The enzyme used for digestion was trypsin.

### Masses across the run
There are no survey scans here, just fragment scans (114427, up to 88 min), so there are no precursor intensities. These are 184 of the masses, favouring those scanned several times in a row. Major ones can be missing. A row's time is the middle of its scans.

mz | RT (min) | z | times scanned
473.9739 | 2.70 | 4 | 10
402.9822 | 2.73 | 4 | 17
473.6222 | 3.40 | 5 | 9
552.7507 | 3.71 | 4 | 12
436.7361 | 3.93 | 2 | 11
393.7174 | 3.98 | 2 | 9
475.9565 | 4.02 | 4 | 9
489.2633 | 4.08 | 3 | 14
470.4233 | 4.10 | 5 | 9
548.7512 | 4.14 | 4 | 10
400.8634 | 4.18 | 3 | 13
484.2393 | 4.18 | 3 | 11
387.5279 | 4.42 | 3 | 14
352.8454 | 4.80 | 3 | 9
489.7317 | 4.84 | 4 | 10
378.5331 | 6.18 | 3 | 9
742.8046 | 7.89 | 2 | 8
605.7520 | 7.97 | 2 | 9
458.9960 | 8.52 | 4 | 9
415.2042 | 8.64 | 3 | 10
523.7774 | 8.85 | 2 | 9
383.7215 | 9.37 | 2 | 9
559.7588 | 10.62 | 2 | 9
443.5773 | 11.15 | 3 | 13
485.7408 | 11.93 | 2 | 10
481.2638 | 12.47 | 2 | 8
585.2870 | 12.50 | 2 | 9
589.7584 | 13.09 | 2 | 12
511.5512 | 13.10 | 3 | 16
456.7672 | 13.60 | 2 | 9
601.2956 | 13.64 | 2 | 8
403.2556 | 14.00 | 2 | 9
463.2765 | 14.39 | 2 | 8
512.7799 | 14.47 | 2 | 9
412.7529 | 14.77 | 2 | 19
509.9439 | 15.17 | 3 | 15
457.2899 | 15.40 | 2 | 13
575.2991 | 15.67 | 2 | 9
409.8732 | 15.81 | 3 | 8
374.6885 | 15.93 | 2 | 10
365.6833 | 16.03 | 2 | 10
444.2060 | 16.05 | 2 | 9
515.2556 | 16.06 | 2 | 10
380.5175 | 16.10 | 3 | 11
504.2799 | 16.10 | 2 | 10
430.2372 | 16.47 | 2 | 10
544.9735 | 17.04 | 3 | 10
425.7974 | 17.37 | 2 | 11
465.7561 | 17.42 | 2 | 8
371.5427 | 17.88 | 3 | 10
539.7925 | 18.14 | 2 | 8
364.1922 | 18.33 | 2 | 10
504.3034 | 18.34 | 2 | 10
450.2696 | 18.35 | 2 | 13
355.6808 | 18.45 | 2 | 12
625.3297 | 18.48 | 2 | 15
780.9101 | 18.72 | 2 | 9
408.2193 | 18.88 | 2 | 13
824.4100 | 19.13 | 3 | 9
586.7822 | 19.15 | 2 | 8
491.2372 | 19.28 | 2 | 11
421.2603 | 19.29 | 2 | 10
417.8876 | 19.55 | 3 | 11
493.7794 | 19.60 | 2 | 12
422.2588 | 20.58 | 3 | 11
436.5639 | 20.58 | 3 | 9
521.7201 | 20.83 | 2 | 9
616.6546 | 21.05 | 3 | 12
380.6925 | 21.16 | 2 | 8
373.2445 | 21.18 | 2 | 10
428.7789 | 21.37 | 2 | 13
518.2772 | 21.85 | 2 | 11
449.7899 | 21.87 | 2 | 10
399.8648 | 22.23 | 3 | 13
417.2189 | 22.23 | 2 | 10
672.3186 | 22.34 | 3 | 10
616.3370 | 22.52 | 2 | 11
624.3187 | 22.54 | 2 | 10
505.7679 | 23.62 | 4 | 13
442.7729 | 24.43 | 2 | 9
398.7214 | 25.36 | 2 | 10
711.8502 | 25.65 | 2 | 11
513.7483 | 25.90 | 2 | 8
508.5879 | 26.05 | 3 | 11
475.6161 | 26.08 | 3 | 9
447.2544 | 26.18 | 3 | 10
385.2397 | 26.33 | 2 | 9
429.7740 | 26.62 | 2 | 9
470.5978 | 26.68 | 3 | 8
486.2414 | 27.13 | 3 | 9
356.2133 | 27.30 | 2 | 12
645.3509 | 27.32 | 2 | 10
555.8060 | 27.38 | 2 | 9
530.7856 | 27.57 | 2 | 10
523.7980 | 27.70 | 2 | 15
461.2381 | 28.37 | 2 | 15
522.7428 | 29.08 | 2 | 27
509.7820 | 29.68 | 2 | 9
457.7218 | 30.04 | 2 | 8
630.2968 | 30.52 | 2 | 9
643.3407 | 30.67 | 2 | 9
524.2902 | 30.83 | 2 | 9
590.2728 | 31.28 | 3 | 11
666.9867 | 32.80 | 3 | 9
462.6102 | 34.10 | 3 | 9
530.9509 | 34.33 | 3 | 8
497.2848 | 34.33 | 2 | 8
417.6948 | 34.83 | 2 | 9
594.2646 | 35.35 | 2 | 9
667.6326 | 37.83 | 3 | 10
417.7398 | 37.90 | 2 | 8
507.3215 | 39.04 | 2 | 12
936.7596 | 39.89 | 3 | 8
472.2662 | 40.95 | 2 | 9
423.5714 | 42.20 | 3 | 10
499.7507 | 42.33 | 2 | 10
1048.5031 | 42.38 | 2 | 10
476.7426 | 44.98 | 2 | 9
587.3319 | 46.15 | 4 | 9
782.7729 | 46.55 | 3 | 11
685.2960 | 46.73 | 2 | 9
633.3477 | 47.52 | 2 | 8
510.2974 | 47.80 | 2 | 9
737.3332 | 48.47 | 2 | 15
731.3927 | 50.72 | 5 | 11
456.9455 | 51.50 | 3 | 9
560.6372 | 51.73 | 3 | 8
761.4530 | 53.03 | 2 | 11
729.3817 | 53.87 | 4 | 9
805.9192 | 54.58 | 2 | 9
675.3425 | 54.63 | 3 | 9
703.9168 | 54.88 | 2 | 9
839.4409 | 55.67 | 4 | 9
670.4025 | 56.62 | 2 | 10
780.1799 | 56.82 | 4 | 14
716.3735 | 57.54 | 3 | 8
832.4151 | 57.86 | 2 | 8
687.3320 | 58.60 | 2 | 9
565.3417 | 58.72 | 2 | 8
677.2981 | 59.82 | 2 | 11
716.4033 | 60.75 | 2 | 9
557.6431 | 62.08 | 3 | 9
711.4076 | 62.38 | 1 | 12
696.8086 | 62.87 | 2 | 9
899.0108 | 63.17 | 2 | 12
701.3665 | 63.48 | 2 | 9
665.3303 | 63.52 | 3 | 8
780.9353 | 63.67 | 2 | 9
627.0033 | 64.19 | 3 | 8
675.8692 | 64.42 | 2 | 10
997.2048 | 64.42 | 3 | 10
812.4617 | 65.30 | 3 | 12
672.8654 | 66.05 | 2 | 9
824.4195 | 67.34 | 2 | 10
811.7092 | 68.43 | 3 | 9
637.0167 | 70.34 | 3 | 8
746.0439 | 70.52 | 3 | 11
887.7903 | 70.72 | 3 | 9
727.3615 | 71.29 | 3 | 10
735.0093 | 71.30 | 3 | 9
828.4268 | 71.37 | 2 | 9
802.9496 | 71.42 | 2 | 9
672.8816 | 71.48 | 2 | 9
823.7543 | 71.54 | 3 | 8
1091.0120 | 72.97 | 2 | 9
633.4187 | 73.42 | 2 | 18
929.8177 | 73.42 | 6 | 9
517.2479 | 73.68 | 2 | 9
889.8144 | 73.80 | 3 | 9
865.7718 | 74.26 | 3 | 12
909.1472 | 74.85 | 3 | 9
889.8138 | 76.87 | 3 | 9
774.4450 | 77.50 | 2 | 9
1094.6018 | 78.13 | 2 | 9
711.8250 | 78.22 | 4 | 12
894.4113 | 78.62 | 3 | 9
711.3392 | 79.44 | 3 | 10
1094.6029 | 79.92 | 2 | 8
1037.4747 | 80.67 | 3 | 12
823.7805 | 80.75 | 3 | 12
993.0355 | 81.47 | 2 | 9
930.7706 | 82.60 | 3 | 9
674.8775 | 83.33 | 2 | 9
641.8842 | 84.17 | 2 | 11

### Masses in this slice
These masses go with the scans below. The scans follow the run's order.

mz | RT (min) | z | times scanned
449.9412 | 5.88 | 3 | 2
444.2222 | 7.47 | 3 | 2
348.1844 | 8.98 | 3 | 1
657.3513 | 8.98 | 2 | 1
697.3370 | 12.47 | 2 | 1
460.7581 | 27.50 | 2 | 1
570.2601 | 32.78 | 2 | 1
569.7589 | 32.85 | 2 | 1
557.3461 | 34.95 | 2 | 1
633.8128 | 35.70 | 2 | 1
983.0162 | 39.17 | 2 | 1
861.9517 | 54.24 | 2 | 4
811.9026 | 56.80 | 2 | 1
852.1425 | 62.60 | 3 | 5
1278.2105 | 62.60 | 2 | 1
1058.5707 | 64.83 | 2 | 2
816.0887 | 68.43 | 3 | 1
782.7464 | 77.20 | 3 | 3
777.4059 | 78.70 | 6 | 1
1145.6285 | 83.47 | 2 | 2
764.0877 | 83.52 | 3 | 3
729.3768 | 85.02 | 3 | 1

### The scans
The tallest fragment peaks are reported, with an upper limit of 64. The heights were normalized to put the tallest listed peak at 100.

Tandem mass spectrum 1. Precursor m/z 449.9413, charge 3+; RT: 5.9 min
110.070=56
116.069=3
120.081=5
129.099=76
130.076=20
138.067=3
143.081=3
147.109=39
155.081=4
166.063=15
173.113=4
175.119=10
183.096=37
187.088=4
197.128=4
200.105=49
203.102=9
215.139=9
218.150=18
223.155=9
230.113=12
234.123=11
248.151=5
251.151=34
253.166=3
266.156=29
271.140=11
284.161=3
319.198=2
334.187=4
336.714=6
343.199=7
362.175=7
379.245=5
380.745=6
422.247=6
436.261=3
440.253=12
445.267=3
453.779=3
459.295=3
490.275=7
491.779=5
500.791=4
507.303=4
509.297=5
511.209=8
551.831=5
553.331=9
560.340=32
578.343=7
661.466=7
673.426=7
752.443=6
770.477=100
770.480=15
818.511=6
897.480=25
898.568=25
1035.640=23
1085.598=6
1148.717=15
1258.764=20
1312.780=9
Peak annotations: {"y7": 770.477, "H immonium": 110.070, "b2": 200.105, "int. IH": 251.151, "y5": 560.340, "y8": 898.568, "y9": 1035.640, "y11-H2O": 1258.764, "y2": 218.150, "y10": 1148.717, "int. PITQ": 440.253, "int. TQ": 230.113, "int. IH-CO": 223.155, "int. IT": 215.139, "y6": 673.426, "int. ITQ": 343.199, "b5": 578.343, "int. IHK": 379.245, "b9(2+)": 509.297, "int. IT-H2O": 197.128, "int. QIHK": 507.303, "b9-NH3(2+)": 500.791, "y4": 459.295, "b8-H2O(2+)": 436.261, "b8(2+)": 445.267}
Candidates, best first:
- AQIHKPITQIAK [99%]

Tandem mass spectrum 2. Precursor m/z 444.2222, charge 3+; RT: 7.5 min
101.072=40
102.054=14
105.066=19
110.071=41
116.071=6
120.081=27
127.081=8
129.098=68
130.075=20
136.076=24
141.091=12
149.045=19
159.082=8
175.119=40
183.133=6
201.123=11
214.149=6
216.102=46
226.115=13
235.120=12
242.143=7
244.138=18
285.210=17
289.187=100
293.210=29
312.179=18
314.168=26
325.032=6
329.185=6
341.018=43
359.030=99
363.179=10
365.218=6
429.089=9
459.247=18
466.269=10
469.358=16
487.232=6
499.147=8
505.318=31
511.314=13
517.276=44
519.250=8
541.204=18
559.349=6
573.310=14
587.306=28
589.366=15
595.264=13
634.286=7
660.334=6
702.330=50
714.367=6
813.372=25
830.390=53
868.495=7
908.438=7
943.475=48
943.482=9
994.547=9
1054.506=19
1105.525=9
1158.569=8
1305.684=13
Peak annotations: {"y6": 830.390, "y5": 702.330, "y7": 943.475, "H immonium": 110.071, "y1": 175.119, "Q immonium": 101.072, "y4": 587.306, "F immonium": 120.081, "y6-NH3": 813.372, "y8-NH3": 1054.506, "y2": 312.179, "y3": 459.247, "y9": 1158.569, "int. SQL": 329.185}
Candidates, best first:
- TASQLQDQFHR [99%]

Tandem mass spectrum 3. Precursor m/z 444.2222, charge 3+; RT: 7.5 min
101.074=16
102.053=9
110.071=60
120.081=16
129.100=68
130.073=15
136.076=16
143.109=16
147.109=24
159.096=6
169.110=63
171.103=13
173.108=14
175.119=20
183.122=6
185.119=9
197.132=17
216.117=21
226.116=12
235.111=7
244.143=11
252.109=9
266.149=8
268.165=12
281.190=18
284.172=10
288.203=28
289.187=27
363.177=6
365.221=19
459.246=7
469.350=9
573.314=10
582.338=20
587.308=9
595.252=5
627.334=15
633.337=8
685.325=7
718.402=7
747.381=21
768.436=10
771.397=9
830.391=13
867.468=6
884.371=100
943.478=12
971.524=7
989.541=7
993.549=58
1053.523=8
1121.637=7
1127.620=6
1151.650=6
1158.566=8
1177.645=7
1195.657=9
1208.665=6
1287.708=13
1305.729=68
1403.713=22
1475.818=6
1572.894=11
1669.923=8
Same precursor as scan 2 and at about the same time. Shared peaks include that scan's y1, y3, y4, y6, y7 and y9.
Peak annotations: {"H immonium": 110.071, "y1": 175.119, "F immonium": 120.081, "y6": 830.391, "y7": 943.478, "y4": 587.308, "y9": 1158.566, "y8-H2O": 1053.523, "y3": 459.246}
Candidates, best first:
- TASQLQDQFHR [85%]

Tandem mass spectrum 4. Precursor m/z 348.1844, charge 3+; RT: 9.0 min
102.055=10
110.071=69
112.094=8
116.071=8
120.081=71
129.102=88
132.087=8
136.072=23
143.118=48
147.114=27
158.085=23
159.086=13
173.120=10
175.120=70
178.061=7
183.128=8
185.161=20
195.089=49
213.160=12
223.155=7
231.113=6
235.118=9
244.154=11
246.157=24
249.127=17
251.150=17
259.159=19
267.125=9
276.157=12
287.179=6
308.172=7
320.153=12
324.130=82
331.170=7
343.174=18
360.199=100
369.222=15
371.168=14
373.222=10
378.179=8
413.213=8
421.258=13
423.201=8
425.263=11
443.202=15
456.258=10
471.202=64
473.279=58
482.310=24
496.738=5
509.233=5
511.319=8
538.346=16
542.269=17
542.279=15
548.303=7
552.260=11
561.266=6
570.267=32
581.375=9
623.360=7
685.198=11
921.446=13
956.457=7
Peak annotations: {"y3": 360.199, "b3": 324.130, "F immonium": 120.081, "y1": 175.120, "H immonium": 110.071, "b4": 471.202, "y4": 473.279, "b2": 195.089, "b5": 570.267, "y2": 246.157, "y3-NH3": 343.174, "a5": 542.269, "a4": 443.202, "int. VL": 213.160, "b5-H2O": 552.260, "y4-NH3": 456.258, "E immonium": 102.055}
Candidates, best first:
- GHEFVLNAR [99%]

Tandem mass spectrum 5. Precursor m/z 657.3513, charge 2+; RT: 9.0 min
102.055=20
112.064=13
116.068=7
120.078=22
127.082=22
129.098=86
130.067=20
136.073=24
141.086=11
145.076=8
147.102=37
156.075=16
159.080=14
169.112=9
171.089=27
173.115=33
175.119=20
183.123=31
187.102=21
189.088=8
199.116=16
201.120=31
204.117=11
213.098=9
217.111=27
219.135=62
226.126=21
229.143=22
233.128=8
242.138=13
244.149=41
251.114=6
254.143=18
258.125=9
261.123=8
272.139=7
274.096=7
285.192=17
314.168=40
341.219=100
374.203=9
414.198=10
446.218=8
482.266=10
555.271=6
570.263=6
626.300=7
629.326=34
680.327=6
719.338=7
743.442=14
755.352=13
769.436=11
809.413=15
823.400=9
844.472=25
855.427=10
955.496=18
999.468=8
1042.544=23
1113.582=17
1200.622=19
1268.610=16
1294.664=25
Peak annotations: {"y3": 341.219, "b2": 201.120, "y10": 1042.544, "E immonium": 102.055, "y12": 1200.622, "y9": 955.496, "y11": 1113.582, "b8-H2O": 755.352, "y7": 769.436}
Candidates, best first:
- ISASGEVETVPPK [99%]

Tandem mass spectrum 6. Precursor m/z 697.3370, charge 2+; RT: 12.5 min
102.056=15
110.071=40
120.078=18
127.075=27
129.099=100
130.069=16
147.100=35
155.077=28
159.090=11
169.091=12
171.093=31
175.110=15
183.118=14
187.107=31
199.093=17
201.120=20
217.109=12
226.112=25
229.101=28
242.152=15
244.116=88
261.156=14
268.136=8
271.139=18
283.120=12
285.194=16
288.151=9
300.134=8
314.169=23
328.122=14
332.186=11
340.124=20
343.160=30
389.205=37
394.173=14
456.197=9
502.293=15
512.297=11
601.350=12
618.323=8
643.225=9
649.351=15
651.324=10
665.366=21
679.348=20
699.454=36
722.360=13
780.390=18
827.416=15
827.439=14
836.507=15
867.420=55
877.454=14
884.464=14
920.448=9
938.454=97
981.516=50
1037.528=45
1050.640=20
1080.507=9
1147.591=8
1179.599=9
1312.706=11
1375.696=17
Peak annotations: {"y10": 938.454, "y9": 867.420, "y11": 1037.528, "y2-NH3": 187.107, "y7": 665.366, "b4-NH3": 340.124, "y8": 780.390, "y6": 502.293, "int. LGA": 242.152, "y3": 261.156, "y4": 332.186, "y10-H2O": 920.448, "y12-H2O": 1147.591}
Candidates, best first:
- GNGQVASDYLGAGGK [99%]

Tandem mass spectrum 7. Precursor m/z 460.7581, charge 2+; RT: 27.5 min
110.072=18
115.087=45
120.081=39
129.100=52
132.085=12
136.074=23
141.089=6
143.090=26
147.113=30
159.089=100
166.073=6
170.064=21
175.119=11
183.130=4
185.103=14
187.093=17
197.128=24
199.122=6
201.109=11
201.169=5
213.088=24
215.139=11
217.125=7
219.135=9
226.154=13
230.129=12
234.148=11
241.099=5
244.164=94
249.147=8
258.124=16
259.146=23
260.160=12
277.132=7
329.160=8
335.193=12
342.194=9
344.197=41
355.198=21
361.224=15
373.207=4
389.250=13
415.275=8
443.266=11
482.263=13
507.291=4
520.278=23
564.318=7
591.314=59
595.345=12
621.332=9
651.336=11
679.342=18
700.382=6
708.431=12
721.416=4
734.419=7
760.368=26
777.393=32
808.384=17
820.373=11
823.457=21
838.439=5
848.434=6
Peak annotations: {"F immonium": 120.081, "y1": 147.113, "b2": 213.088, "y7": 823.457, "y4": 482.263, "y5": 595.345, "y6": 708.431, "y3": 335.193, "y2": 234.148}
Candidates, best first:
- PDILFTSK [90%]

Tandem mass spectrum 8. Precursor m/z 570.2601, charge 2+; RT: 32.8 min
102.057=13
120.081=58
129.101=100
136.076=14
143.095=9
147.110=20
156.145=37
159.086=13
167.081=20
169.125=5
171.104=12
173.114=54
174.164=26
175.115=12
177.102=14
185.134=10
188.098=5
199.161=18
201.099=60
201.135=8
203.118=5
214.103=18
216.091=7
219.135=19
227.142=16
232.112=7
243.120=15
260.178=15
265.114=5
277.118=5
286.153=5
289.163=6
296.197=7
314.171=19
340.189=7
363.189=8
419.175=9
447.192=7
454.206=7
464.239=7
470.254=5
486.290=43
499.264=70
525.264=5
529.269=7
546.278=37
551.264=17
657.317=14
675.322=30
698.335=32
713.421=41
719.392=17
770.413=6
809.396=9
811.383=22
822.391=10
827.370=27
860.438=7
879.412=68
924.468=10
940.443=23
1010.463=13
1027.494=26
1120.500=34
Peak annotations: {"y7": 879.412, "F immonium": 120.081, "y4": 546.278, "y5": 675.322, "y5-H2O": 657.317, "y6": 822.391, "a2": 232.112, "y2": 289.163}
Candidates, best first:
- QMGFEWANR as its M+1 isotope [99%]

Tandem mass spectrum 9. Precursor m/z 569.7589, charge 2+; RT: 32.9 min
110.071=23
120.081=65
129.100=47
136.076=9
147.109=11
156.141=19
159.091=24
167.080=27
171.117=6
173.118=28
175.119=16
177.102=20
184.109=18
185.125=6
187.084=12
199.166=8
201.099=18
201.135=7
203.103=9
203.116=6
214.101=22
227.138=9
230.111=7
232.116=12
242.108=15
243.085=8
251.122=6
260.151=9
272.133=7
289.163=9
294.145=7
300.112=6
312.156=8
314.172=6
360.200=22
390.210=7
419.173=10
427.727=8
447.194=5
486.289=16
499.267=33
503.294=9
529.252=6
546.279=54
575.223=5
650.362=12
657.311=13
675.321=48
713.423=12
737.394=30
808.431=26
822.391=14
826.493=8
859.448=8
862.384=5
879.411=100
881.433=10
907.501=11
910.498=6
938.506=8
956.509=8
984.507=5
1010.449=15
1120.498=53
Peak annotations: {"y7": 879.411, "F immonium": 120.081, "y4": 546.279, "y5": 675.321, "W immonium": 159.091, "y3": 360.200, "y1": 175.119, "y8": 1010.449, "y6": 822.391, "y5-H2O": 657.311, "y2": 289.163, "y2-NH3": 272.133, "y4-NH3": 529.252, "b5-H2O": 575.223, "y7-NH3": 862.384}
Candidates, best first:
- QMGFEWANR [99%]

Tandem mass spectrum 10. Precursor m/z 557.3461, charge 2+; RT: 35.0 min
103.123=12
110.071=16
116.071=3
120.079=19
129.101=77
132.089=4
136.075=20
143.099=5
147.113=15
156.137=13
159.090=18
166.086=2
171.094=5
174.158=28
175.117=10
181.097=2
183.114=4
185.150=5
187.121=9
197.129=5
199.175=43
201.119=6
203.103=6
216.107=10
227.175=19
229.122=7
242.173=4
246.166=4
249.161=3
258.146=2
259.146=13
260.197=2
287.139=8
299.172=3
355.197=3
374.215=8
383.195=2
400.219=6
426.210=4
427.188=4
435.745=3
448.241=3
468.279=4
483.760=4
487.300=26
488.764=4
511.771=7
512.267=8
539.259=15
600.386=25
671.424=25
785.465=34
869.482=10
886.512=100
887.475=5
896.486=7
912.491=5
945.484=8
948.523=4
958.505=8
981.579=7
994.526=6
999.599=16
Peak annotations: {"y8": 886.512, "y7": 785.465, "y4": 487.300, "y6": 671.424, "y5": 600.386, "b2": 227.175, "y9": 999.599, "y8-NH3": 869.482, "y1": 175.117, "y3": 374.215, "y9-H2O": 981.579, "int. LTNA": 400.219, "int. NAL": 299.172}
Candidates, best first:
- ILTNALLQAR as its M+1 isotope [99%]

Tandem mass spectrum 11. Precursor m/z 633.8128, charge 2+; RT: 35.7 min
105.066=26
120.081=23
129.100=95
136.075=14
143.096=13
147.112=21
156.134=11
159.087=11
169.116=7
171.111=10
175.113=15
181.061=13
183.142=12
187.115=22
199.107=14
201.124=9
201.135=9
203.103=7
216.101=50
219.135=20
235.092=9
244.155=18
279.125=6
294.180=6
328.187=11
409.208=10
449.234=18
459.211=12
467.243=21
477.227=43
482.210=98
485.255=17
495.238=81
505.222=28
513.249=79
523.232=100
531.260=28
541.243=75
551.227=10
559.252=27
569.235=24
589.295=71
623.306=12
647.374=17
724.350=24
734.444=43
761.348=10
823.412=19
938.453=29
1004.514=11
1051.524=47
Peak annotations: {"y1-H2O": 129.100, "b2": 216.101, "y9": 1051.524, "y8": 938.453, "y6": 724.350, "F immonium": 120.081, "y1": 147.112, "y7": 823.412, "y5": 623.306, "y3": 409.208}
Candidates, best first:
- SQLDVTVDFDK [99%]

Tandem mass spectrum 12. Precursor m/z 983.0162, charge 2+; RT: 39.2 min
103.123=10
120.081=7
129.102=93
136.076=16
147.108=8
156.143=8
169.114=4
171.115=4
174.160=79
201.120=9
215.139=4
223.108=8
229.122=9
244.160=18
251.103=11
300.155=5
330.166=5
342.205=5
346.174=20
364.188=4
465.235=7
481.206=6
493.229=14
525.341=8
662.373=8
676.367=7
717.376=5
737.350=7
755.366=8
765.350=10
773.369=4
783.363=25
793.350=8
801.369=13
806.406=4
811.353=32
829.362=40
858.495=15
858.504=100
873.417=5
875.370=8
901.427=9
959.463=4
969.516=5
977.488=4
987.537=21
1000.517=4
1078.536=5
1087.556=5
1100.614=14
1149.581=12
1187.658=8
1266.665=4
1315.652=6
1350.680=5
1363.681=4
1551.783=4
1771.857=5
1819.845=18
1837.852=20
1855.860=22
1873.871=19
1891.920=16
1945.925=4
Peak annotations: {"y1-H2O": 129.102, "Y immonium": 136.076, "y11": 1149.581, "b2": 229.122, "a2": 201.120, "y5": 525.341, "b3": 342.205, "y10": 1078.536, "y9": 977.488, "y13": 1363.681, "y15": 1551.783}
Candidates, best first:
- IDIASTN[+0.9840]VATDSSYPAIPK as its M+1 isotope [40%]
- IDIASTNVATDSSYPAIPK as its M+2 isotope [25%]
A deamidated peptide is hard to tell from a heavier isotope of the unmodified one.

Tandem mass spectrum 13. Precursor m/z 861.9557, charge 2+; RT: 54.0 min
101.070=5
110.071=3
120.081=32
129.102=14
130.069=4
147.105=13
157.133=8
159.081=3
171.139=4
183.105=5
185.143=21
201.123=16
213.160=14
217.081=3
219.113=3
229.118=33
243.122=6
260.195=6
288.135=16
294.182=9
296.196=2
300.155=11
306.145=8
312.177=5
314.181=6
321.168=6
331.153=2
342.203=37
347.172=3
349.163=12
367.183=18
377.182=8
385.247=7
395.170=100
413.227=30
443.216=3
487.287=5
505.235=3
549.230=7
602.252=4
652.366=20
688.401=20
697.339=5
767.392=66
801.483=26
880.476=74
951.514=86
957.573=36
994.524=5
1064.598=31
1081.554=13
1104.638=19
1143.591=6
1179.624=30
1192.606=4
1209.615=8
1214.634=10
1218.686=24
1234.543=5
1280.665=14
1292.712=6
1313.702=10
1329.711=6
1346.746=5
Peak annotations: {"y9": 957.573, "F immonium": 120.081, "y7": 801.483, "y11": 1218.686, "y6": 688.401, "y10": 1104.638, "b3-H2O": 288.135, "y1-H2O": 129.102, "b3": 306.145, "b4": 377.182, "y2": 260.195, "y12-NH3": 1329.711, "y12": 1346.746, "Q immonium": 101.070, "b6-NH3": 602.252, "int. FAQ": 347.172, "b5": 505.235}
Candidates, best first:
- ASFAQNFGVISNQVLK [90%]

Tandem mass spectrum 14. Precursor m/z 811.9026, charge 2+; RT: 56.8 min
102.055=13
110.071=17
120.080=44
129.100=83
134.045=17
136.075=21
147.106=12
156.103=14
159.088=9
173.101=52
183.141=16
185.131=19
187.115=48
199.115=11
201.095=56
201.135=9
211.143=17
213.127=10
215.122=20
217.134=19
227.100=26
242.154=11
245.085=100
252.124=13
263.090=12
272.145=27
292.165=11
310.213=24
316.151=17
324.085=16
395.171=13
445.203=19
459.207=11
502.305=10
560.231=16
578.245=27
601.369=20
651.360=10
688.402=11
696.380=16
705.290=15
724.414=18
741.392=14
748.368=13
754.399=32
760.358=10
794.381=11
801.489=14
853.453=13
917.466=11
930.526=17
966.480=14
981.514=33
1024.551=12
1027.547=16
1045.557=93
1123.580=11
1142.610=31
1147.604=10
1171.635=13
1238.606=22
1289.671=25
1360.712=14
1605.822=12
Peak annotations: {"b9": 1045.557, "F immonium": 120.080, "b10": 1142.610, "y5": 578.245, "b11": 1289.671, "int. PIV": 310.213, "Y immonium": 136.075, "b5": 601.369, "b8": 930.526, "y1": 134.045, "y5-H2O": 560.231, "b9-H2O": 1027.547, "b12": 1360.712, "b7": 801.489, "E immonium": 102.055, "y2": 263.090, "b2": 292.165, "b6": 688.402, "b4": 502.305}
Candidates, best first:
- KYPIVSIEDPFAED [99%]

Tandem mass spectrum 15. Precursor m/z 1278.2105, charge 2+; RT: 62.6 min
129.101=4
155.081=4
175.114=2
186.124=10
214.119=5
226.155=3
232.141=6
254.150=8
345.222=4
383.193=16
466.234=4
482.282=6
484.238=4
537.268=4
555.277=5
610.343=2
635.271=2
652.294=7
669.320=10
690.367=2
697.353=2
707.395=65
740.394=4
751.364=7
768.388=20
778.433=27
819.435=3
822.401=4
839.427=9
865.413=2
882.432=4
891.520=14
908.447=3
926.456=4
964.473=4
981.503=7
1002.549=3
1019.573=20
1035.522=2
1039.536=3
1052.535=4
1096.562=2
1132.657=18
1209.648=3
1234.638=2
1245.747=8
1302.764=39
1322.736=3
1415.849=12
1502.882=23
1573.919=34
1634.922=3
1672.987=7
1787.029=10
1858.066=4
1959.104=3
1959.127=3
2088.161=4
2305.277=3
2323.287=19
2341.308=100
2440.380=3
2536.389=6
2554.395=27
Peak annotations: {"y24": 2341.308, "y7": 707.395, "y13": 1302.764, "y16": 1573.919, "y8": 778.433, "y15": 1502.882, "b8": 768.388, "y10": 1019.573, "b24": 2323.287, "y11": 1132.657, "int. PGVE": 383.193, "y9": 891.520, "y14": 1415.849, "a2": 186.124, "y18": 1787.029, "int. VPG": 254.150, "y12": 1245.747, "y17": 1672.987, "b10": 981.503, "b8-NH3": 751.364, "y4": 482.282, "y2": 232.141, "int. PGVETA": 555.277, "b2": 214.119, "y21": 2088.161, "y3": 345.222, "int. PGVET": 484.238, "b10-NH3": 964.473, "b9": 882.432, "int. PG": 155.081, "b11": 1052.535, "y19": 1858.066, "a8": 740.394, "b24-H2O": 2305.277, "y20": 1959.104, "y25": 2440.380, "y10-NH3": 1002.549, "b9-NH3": 865.413, "b7": 697.353, "y6": 610.343, "b13-H2O": 1234.638, "y7-NH3": 690.367}
Candidates, best first:
- NVPGVETANVASLGLLQLAPGAHLGR as its M+1 isotope [99%]

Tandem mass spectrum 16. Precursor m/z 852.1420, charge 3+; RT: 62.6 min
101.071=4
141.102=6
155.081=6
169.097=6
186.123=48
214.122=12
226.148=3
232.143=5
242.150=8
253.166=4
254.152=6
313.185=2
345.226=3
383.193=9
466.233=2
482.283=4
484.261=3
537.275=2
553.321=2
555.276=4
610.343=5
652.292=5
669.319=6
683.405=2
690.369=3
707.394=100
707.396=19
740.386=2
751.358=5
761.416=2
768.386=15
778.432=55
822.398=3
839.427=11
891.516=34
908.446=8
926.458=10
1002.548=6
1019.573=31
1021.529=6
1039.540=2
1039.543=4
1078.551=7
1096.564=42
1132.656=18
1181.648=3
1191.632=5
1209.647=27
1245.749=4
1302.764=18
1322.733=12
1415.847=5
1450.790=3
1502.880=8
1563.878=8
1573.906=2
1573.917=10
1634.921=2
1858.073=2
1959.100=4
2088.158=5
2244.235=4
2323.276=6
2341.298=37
Peak annotations: {"y7": 707.394, "y8": 778.432, "a2": 186.123, "y24": 2341.298, "y9": 891.516, "y10": 1019.573, "y11": 1132.656, "y13": 1302.764, "b8": 768.386, "y16": 1573.917, "int. PGVE": 383.193, "int. LQ": 242.150, "y15": 1502.880, "int. VPG": 254.152, "b24": 2323.276, "int. PG": 155.081, "int. AP-CO": 141.102, "y10-NH3": 1002.548, "int. AP": 169.097, "y21": 2088.158, "y6": 610.343, "b8-NH3": 751.358, "y2": 232.143, "y14": 1415.847, "y4": 482.283, "int. PGVETA": 555.276, "y20": 1959.100, "y23": 2244.235, "Q immonium": 101.071, "y12": 1245.749, "y3": 345.226, "b25-H2O(2+)": 1181.648, "y7-NH3": 690.369, "y19": 1858.073, "int. QLA": 313.185, "y5": 553.321}
Candidates, best first:
- NVPGVETANVASLGLLQLAPGAHLGR [99%]

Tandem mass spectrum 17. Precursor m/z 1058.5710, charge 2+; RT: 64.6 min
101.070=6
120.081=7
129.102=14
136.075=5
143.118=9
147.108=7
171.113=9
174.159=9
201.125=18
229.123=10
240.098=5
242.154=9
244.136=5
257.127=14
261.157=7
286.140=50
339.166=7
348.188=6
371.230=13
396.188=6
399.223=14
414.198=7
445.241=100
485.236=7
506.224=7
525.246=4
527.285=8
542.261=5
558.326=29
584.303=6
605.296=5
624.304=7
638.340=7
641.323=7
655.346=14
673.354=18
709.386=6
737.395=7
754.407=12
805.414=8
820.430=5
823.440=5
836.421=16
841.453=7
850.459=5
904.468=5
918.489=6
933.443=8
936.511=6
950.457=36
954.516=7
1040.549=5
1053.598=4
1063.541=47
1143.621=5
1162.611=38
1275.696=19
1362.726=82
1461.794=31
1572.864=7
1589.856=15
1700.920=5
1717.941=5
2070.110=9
Peak annotations: {"y4": 445.241, "y12": 1362.726, "b3": 286.140, "y9": 1063.541, "y10": 1162.611, "y8": 950.457, "y13": 1461.794, "y5": 558.326, "y11": 1275.696, "y6": 673.354, "int. SL": 201.125, "y7": 836.421, "y14": 1589.856, "b4": 399.223, "int. QQ": 257.127, "b6": 655.346, "y1-H2O": 129.102, "a4": 371.230, "b7": 754.407, "a2": 143.118, "b2": 171.113, "b5": 527.285, "y8-NH3": 933.443, "int. INYD": 506.224, "int. DIQQ": 485.236, "b7-NH3": 737.395, "b9": 954.516, "y2": 261.157, "b8": 841.453, "y3": 348.188, "b9-H2O": 936.511, "Q immonium": 101.070, "Y immonium": 136.075, "b8-H2O": 823.440, "y15": 1717.941, "y15-H2O(2+)": 850.459, "b10": 1053.598}
Candidates, best first:
- GIDIQQVSLVINYDLPSNK [99%]

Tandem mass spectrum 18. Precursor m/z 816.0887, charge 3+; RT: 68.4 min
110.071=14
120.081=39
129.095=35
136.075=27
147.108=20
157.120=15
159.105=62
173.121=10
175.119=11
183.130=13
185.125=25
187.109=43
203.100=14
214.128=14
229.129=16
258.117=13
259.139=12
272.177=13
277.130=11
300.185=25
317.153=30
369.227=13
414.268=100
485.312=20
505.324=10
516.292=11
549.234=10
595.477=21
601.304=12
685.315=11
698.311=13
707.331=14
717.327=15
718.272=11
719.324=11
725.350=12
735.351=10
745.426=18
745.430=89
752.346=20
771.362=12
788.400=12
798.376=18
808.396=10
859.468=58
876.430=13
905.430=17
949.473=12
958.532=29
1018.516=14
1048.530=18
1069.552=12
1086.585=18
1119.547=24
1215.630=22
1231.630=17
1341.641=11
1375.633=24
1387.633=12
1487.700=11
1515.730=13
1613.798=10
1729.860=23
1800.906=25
Peak annotations: {"y4": 414.268, "y8": 859.468, "b2": 187.109, "F immonium": 120.081, "y9": 958.532, "Y immonium": 136.075, "y11": 1215.630, "y5": 485.312, "y7": 745.426, "y10": 1086.585, "b11": 1231.630, "b8": 905.430, "b9": 1018.516, "y10-NH3": 1069.552}
Candidates, best first:
- SVLAEFEELNVEQVNPYAPGLK [90%]

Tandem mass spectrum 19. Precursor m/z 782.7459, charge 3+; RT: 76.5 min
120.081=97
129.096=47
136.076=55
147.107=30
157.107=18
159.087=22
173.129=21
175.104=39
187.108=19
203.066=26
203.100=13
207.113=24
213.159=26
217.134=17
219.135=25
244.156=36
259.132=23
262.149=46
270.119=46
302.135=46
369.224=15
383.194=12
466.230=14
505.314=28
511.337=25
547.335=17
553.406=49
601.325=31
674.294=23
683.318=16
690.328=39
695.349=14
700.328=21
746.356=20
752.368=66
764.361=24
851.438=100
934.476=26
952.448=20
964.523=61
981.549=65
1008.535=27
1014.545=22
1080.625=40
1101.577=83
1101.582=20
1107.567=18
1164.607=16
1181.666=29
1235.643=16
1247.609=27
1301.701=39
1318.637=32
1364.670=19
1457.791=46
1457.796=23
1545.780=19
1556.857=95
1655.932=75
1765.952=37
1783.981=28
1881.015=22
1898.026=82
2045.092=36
Peak annotations: {"y8": 851.438, "F immonium": 120.081, "y14": 1556.857, "y17": 1898.026, "y15": 1655.932, "y7": 752.368, "y9": 964.523, "Y immonium": 136.076, "b3": 302.135, "y13": 1457.791, "y12": 1301.701, "y18": 2045.092, "y16": 1783.981, "int. IV": 213.159, "b2": 203.066, "y18-NH3(2+)": 1014.545, "y17-NH3": 1881.015, "y10": 1101.582, "y1-H2O": 157.107, "y6": 695.349}
Candidates, best first:
- SDVFNQVVK[+27.9949]SIHIVGSYVGNR [90%]

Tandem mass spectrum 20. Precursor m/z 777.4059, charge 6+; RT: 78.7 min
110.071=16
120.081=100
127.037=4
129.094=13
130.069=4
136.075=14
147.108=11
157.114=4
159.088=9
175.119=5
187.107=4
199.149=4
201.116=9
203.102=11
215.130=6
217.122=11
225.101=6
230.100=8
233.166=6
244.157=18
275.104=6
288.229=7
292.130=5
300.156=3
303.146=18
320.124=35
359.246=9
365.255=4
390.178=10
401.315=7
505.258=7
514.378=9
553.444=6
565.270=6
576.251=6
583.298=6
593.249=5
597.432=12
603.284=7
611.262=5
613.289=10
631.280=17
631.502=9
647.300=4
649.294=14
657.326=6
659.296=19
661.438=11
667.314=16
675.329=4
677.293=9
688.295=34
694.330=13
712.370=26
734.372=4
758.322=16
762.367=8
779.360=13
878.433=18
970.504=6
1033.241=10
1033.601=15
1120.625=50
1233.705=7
Peak annotations: no ion series assigned
Candidates, best first: unassigned

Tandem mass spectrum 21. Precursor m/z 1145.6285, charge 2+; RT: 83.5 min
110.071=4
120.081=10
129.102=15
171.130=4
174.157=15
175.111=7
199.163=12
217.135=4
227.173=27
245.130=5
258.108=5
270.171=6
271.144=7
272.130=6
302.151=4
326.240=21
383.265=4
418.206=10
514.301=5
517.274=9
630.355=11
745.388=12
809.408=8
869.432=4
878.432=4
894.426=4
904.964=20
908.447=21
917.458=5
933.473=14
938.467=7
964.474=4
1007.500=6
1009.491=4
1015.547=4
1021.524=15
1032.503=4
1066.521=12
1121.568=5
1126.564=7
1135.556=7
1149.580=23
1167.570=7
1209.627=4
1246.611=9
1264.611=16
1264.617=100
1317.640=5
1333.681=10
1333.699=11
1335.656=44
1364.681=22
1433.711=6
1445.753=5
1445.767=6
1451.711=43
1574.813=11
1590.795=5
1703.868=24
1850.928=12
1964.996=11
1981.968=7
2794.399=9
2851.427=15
Peak annotations: {"y12": 1451.711, "b2": 227.173, "y9": 1149.580, "y11": 1364.681, "b3": 326.240, "y7": 908.447, "y15(2+)": 904.964, "y8": 1021.524, "y16(2+)": 933.473, "y6": 745.388, "y5": 630.355, "y17": 1964.996, "y3": 418.206, "F immonium": 120.081, "y4": 517.274, "y12-H2O": 1433.711, "int. GPF": 302.151}
Candidates, best first:
- LLVVGPFLSSQQIYDIVNER [99%]

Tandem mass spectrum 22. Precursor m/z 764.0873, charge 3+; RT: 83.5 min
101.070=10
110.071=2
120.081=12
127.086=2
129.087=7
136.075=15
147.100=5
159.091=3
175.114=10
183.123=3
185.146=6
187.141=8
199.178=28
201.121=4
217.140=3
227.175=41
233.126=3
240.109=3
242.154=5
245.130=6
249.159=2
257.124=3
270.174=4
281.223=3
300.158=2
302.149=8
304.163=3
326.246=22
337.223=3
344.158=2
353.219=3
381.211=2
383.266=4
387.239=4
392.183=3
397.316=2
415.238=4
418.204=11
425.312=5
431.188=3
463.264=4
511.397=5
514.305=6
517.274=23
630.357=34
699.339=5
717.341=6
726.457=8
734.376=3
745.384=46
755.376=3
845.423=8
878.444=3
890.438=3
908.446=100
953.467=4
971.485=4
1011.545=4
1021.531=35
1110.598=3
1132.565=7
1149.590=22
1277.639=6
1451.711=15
The same neutral mass as scan 21, in a different charge state and at about the same time. Shared peaks include scan 21's y3, y4, y5, y6, y7, y8, y9 and y12.
Peak annotations: {"y7": 908.446, "y6": 745.384, "b2": 227.175, "y8": 1021.531, "y5": 630.357, "a2": 199.178, "y4": 517.274, "b3": 326.246, "y9": 1149.590, "Y immonium": 136.075, "y12": 1451.711, "F immonium": 120.081, "y3": 418.204, "Q immonium": 101.070, "b7": 726.457, "int. GPF": 302.149, "y9-NH3": 1132.565, "int. PF": 245.130, "y10": 1277.639, "b4": 425.312, "int. LS": 201.121, "int. VVGP": 353.219, "int. QQ": 257.124, "y7-H2O": 890.438, "int. SSQQ": 431.188, "int. IYD": 392.183, "y2": 304.163, "int. SQQ": 344.158, "a4": 397.316}
Candidates, best first:
- LLVVGPFLSSQQIYDIVNER [99%]

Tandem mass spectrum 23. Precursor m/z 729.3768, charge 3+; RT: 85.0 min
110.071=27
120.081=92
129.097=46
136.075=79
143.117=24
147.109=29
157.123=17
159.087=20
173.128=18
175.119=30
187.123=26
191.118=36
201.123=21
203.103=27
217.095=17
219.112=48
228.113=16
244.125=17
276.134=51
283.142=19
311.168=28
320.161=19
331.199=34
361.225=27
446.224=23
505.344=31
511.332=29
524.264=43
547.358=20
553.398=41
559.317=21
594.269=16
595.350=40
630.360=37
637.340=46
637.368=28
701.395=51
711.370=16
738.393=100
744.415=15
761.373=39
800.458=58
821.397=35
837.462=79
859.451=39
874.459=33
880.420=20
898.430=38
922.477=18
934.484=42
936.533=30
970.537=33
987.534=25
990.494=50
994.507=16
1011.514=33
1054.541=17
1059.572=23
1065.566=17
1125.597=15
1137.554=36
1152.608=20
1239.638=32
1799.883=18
Peak annotations: {"y5": 738.393, "F immonium": 120.081, "Y immonium": 136.075, "y6": 837.462, "b3": 276.134, "b2": 219.112, "y4": 637.340, "y3": 524.264, "a2": 191.118, "y10": 1239.638, "y1": 175.119, "y7": 936.533, "y9": 1152.608, "y8": 1065.566}
Candidates, best first:
- AFGIPVNTFSSEVVTLWYR [90%]
Looks chimeric with: QPGSTLAAGDILAILSLDDPSK, charge 3, m/z 728.06; its peaks: b3 283.142, y3 331.199, y4 446.224, b10 898.430, y9 987.534, b11 1011.514

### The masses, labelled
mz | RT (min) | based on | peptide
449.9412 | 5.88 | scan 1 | AQIHKPITQIAK
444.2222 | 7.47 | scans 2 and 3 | TASQLQDQFHR
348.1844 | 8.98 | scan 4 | GHEFVLNAR
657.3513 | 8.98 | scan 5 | ISASGEVETVPPK
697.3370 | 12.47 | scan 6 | GNGQVASDYLGAGGK
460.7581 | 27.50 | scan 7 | PDILFTSK
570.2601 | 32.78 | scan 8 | QMGFEWANR as its M+1 isotope
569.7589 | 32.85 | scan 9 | QMGFEWANR
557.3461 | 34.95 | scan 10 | ILTNALLQAR as its M+1 isotope
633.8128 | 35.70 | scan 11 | SQLDVTVDFDK
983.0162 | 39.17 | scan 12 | IDIASTN[+0.9840]VATDSSYPAIPK as its M+1 isotope (only a guess)
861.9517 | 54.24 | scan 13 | ASFAQNFGVISNQVLK
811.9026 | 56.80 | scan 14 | KYPIVSIEDPFAED
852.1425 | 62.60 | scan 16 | NVPGVETANVASLGLLQLAPGAHLGR
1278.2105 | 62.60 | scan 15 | NVPGVETANVASLGLLQLAPGAHLGR as its M+1 isotope
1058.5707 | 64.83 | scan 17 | GIDIQQVSLVINYDLPSNK
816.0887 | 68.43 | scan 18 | SVLAEFEELNVEQVNPYAPGLK
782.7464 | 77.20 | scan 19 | SDVFNQVVK[+27.9949]SIHIVGSYVGNR
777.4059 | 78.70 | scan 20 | unknown
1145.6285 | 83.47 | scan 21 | LLVVGPFLSSQQIYDIVNER
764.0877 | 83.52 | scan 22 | LLVVGPFLSSQQIYDIVNER
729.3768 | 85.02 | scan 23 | AFGIPVNTFSSEVVTLWYR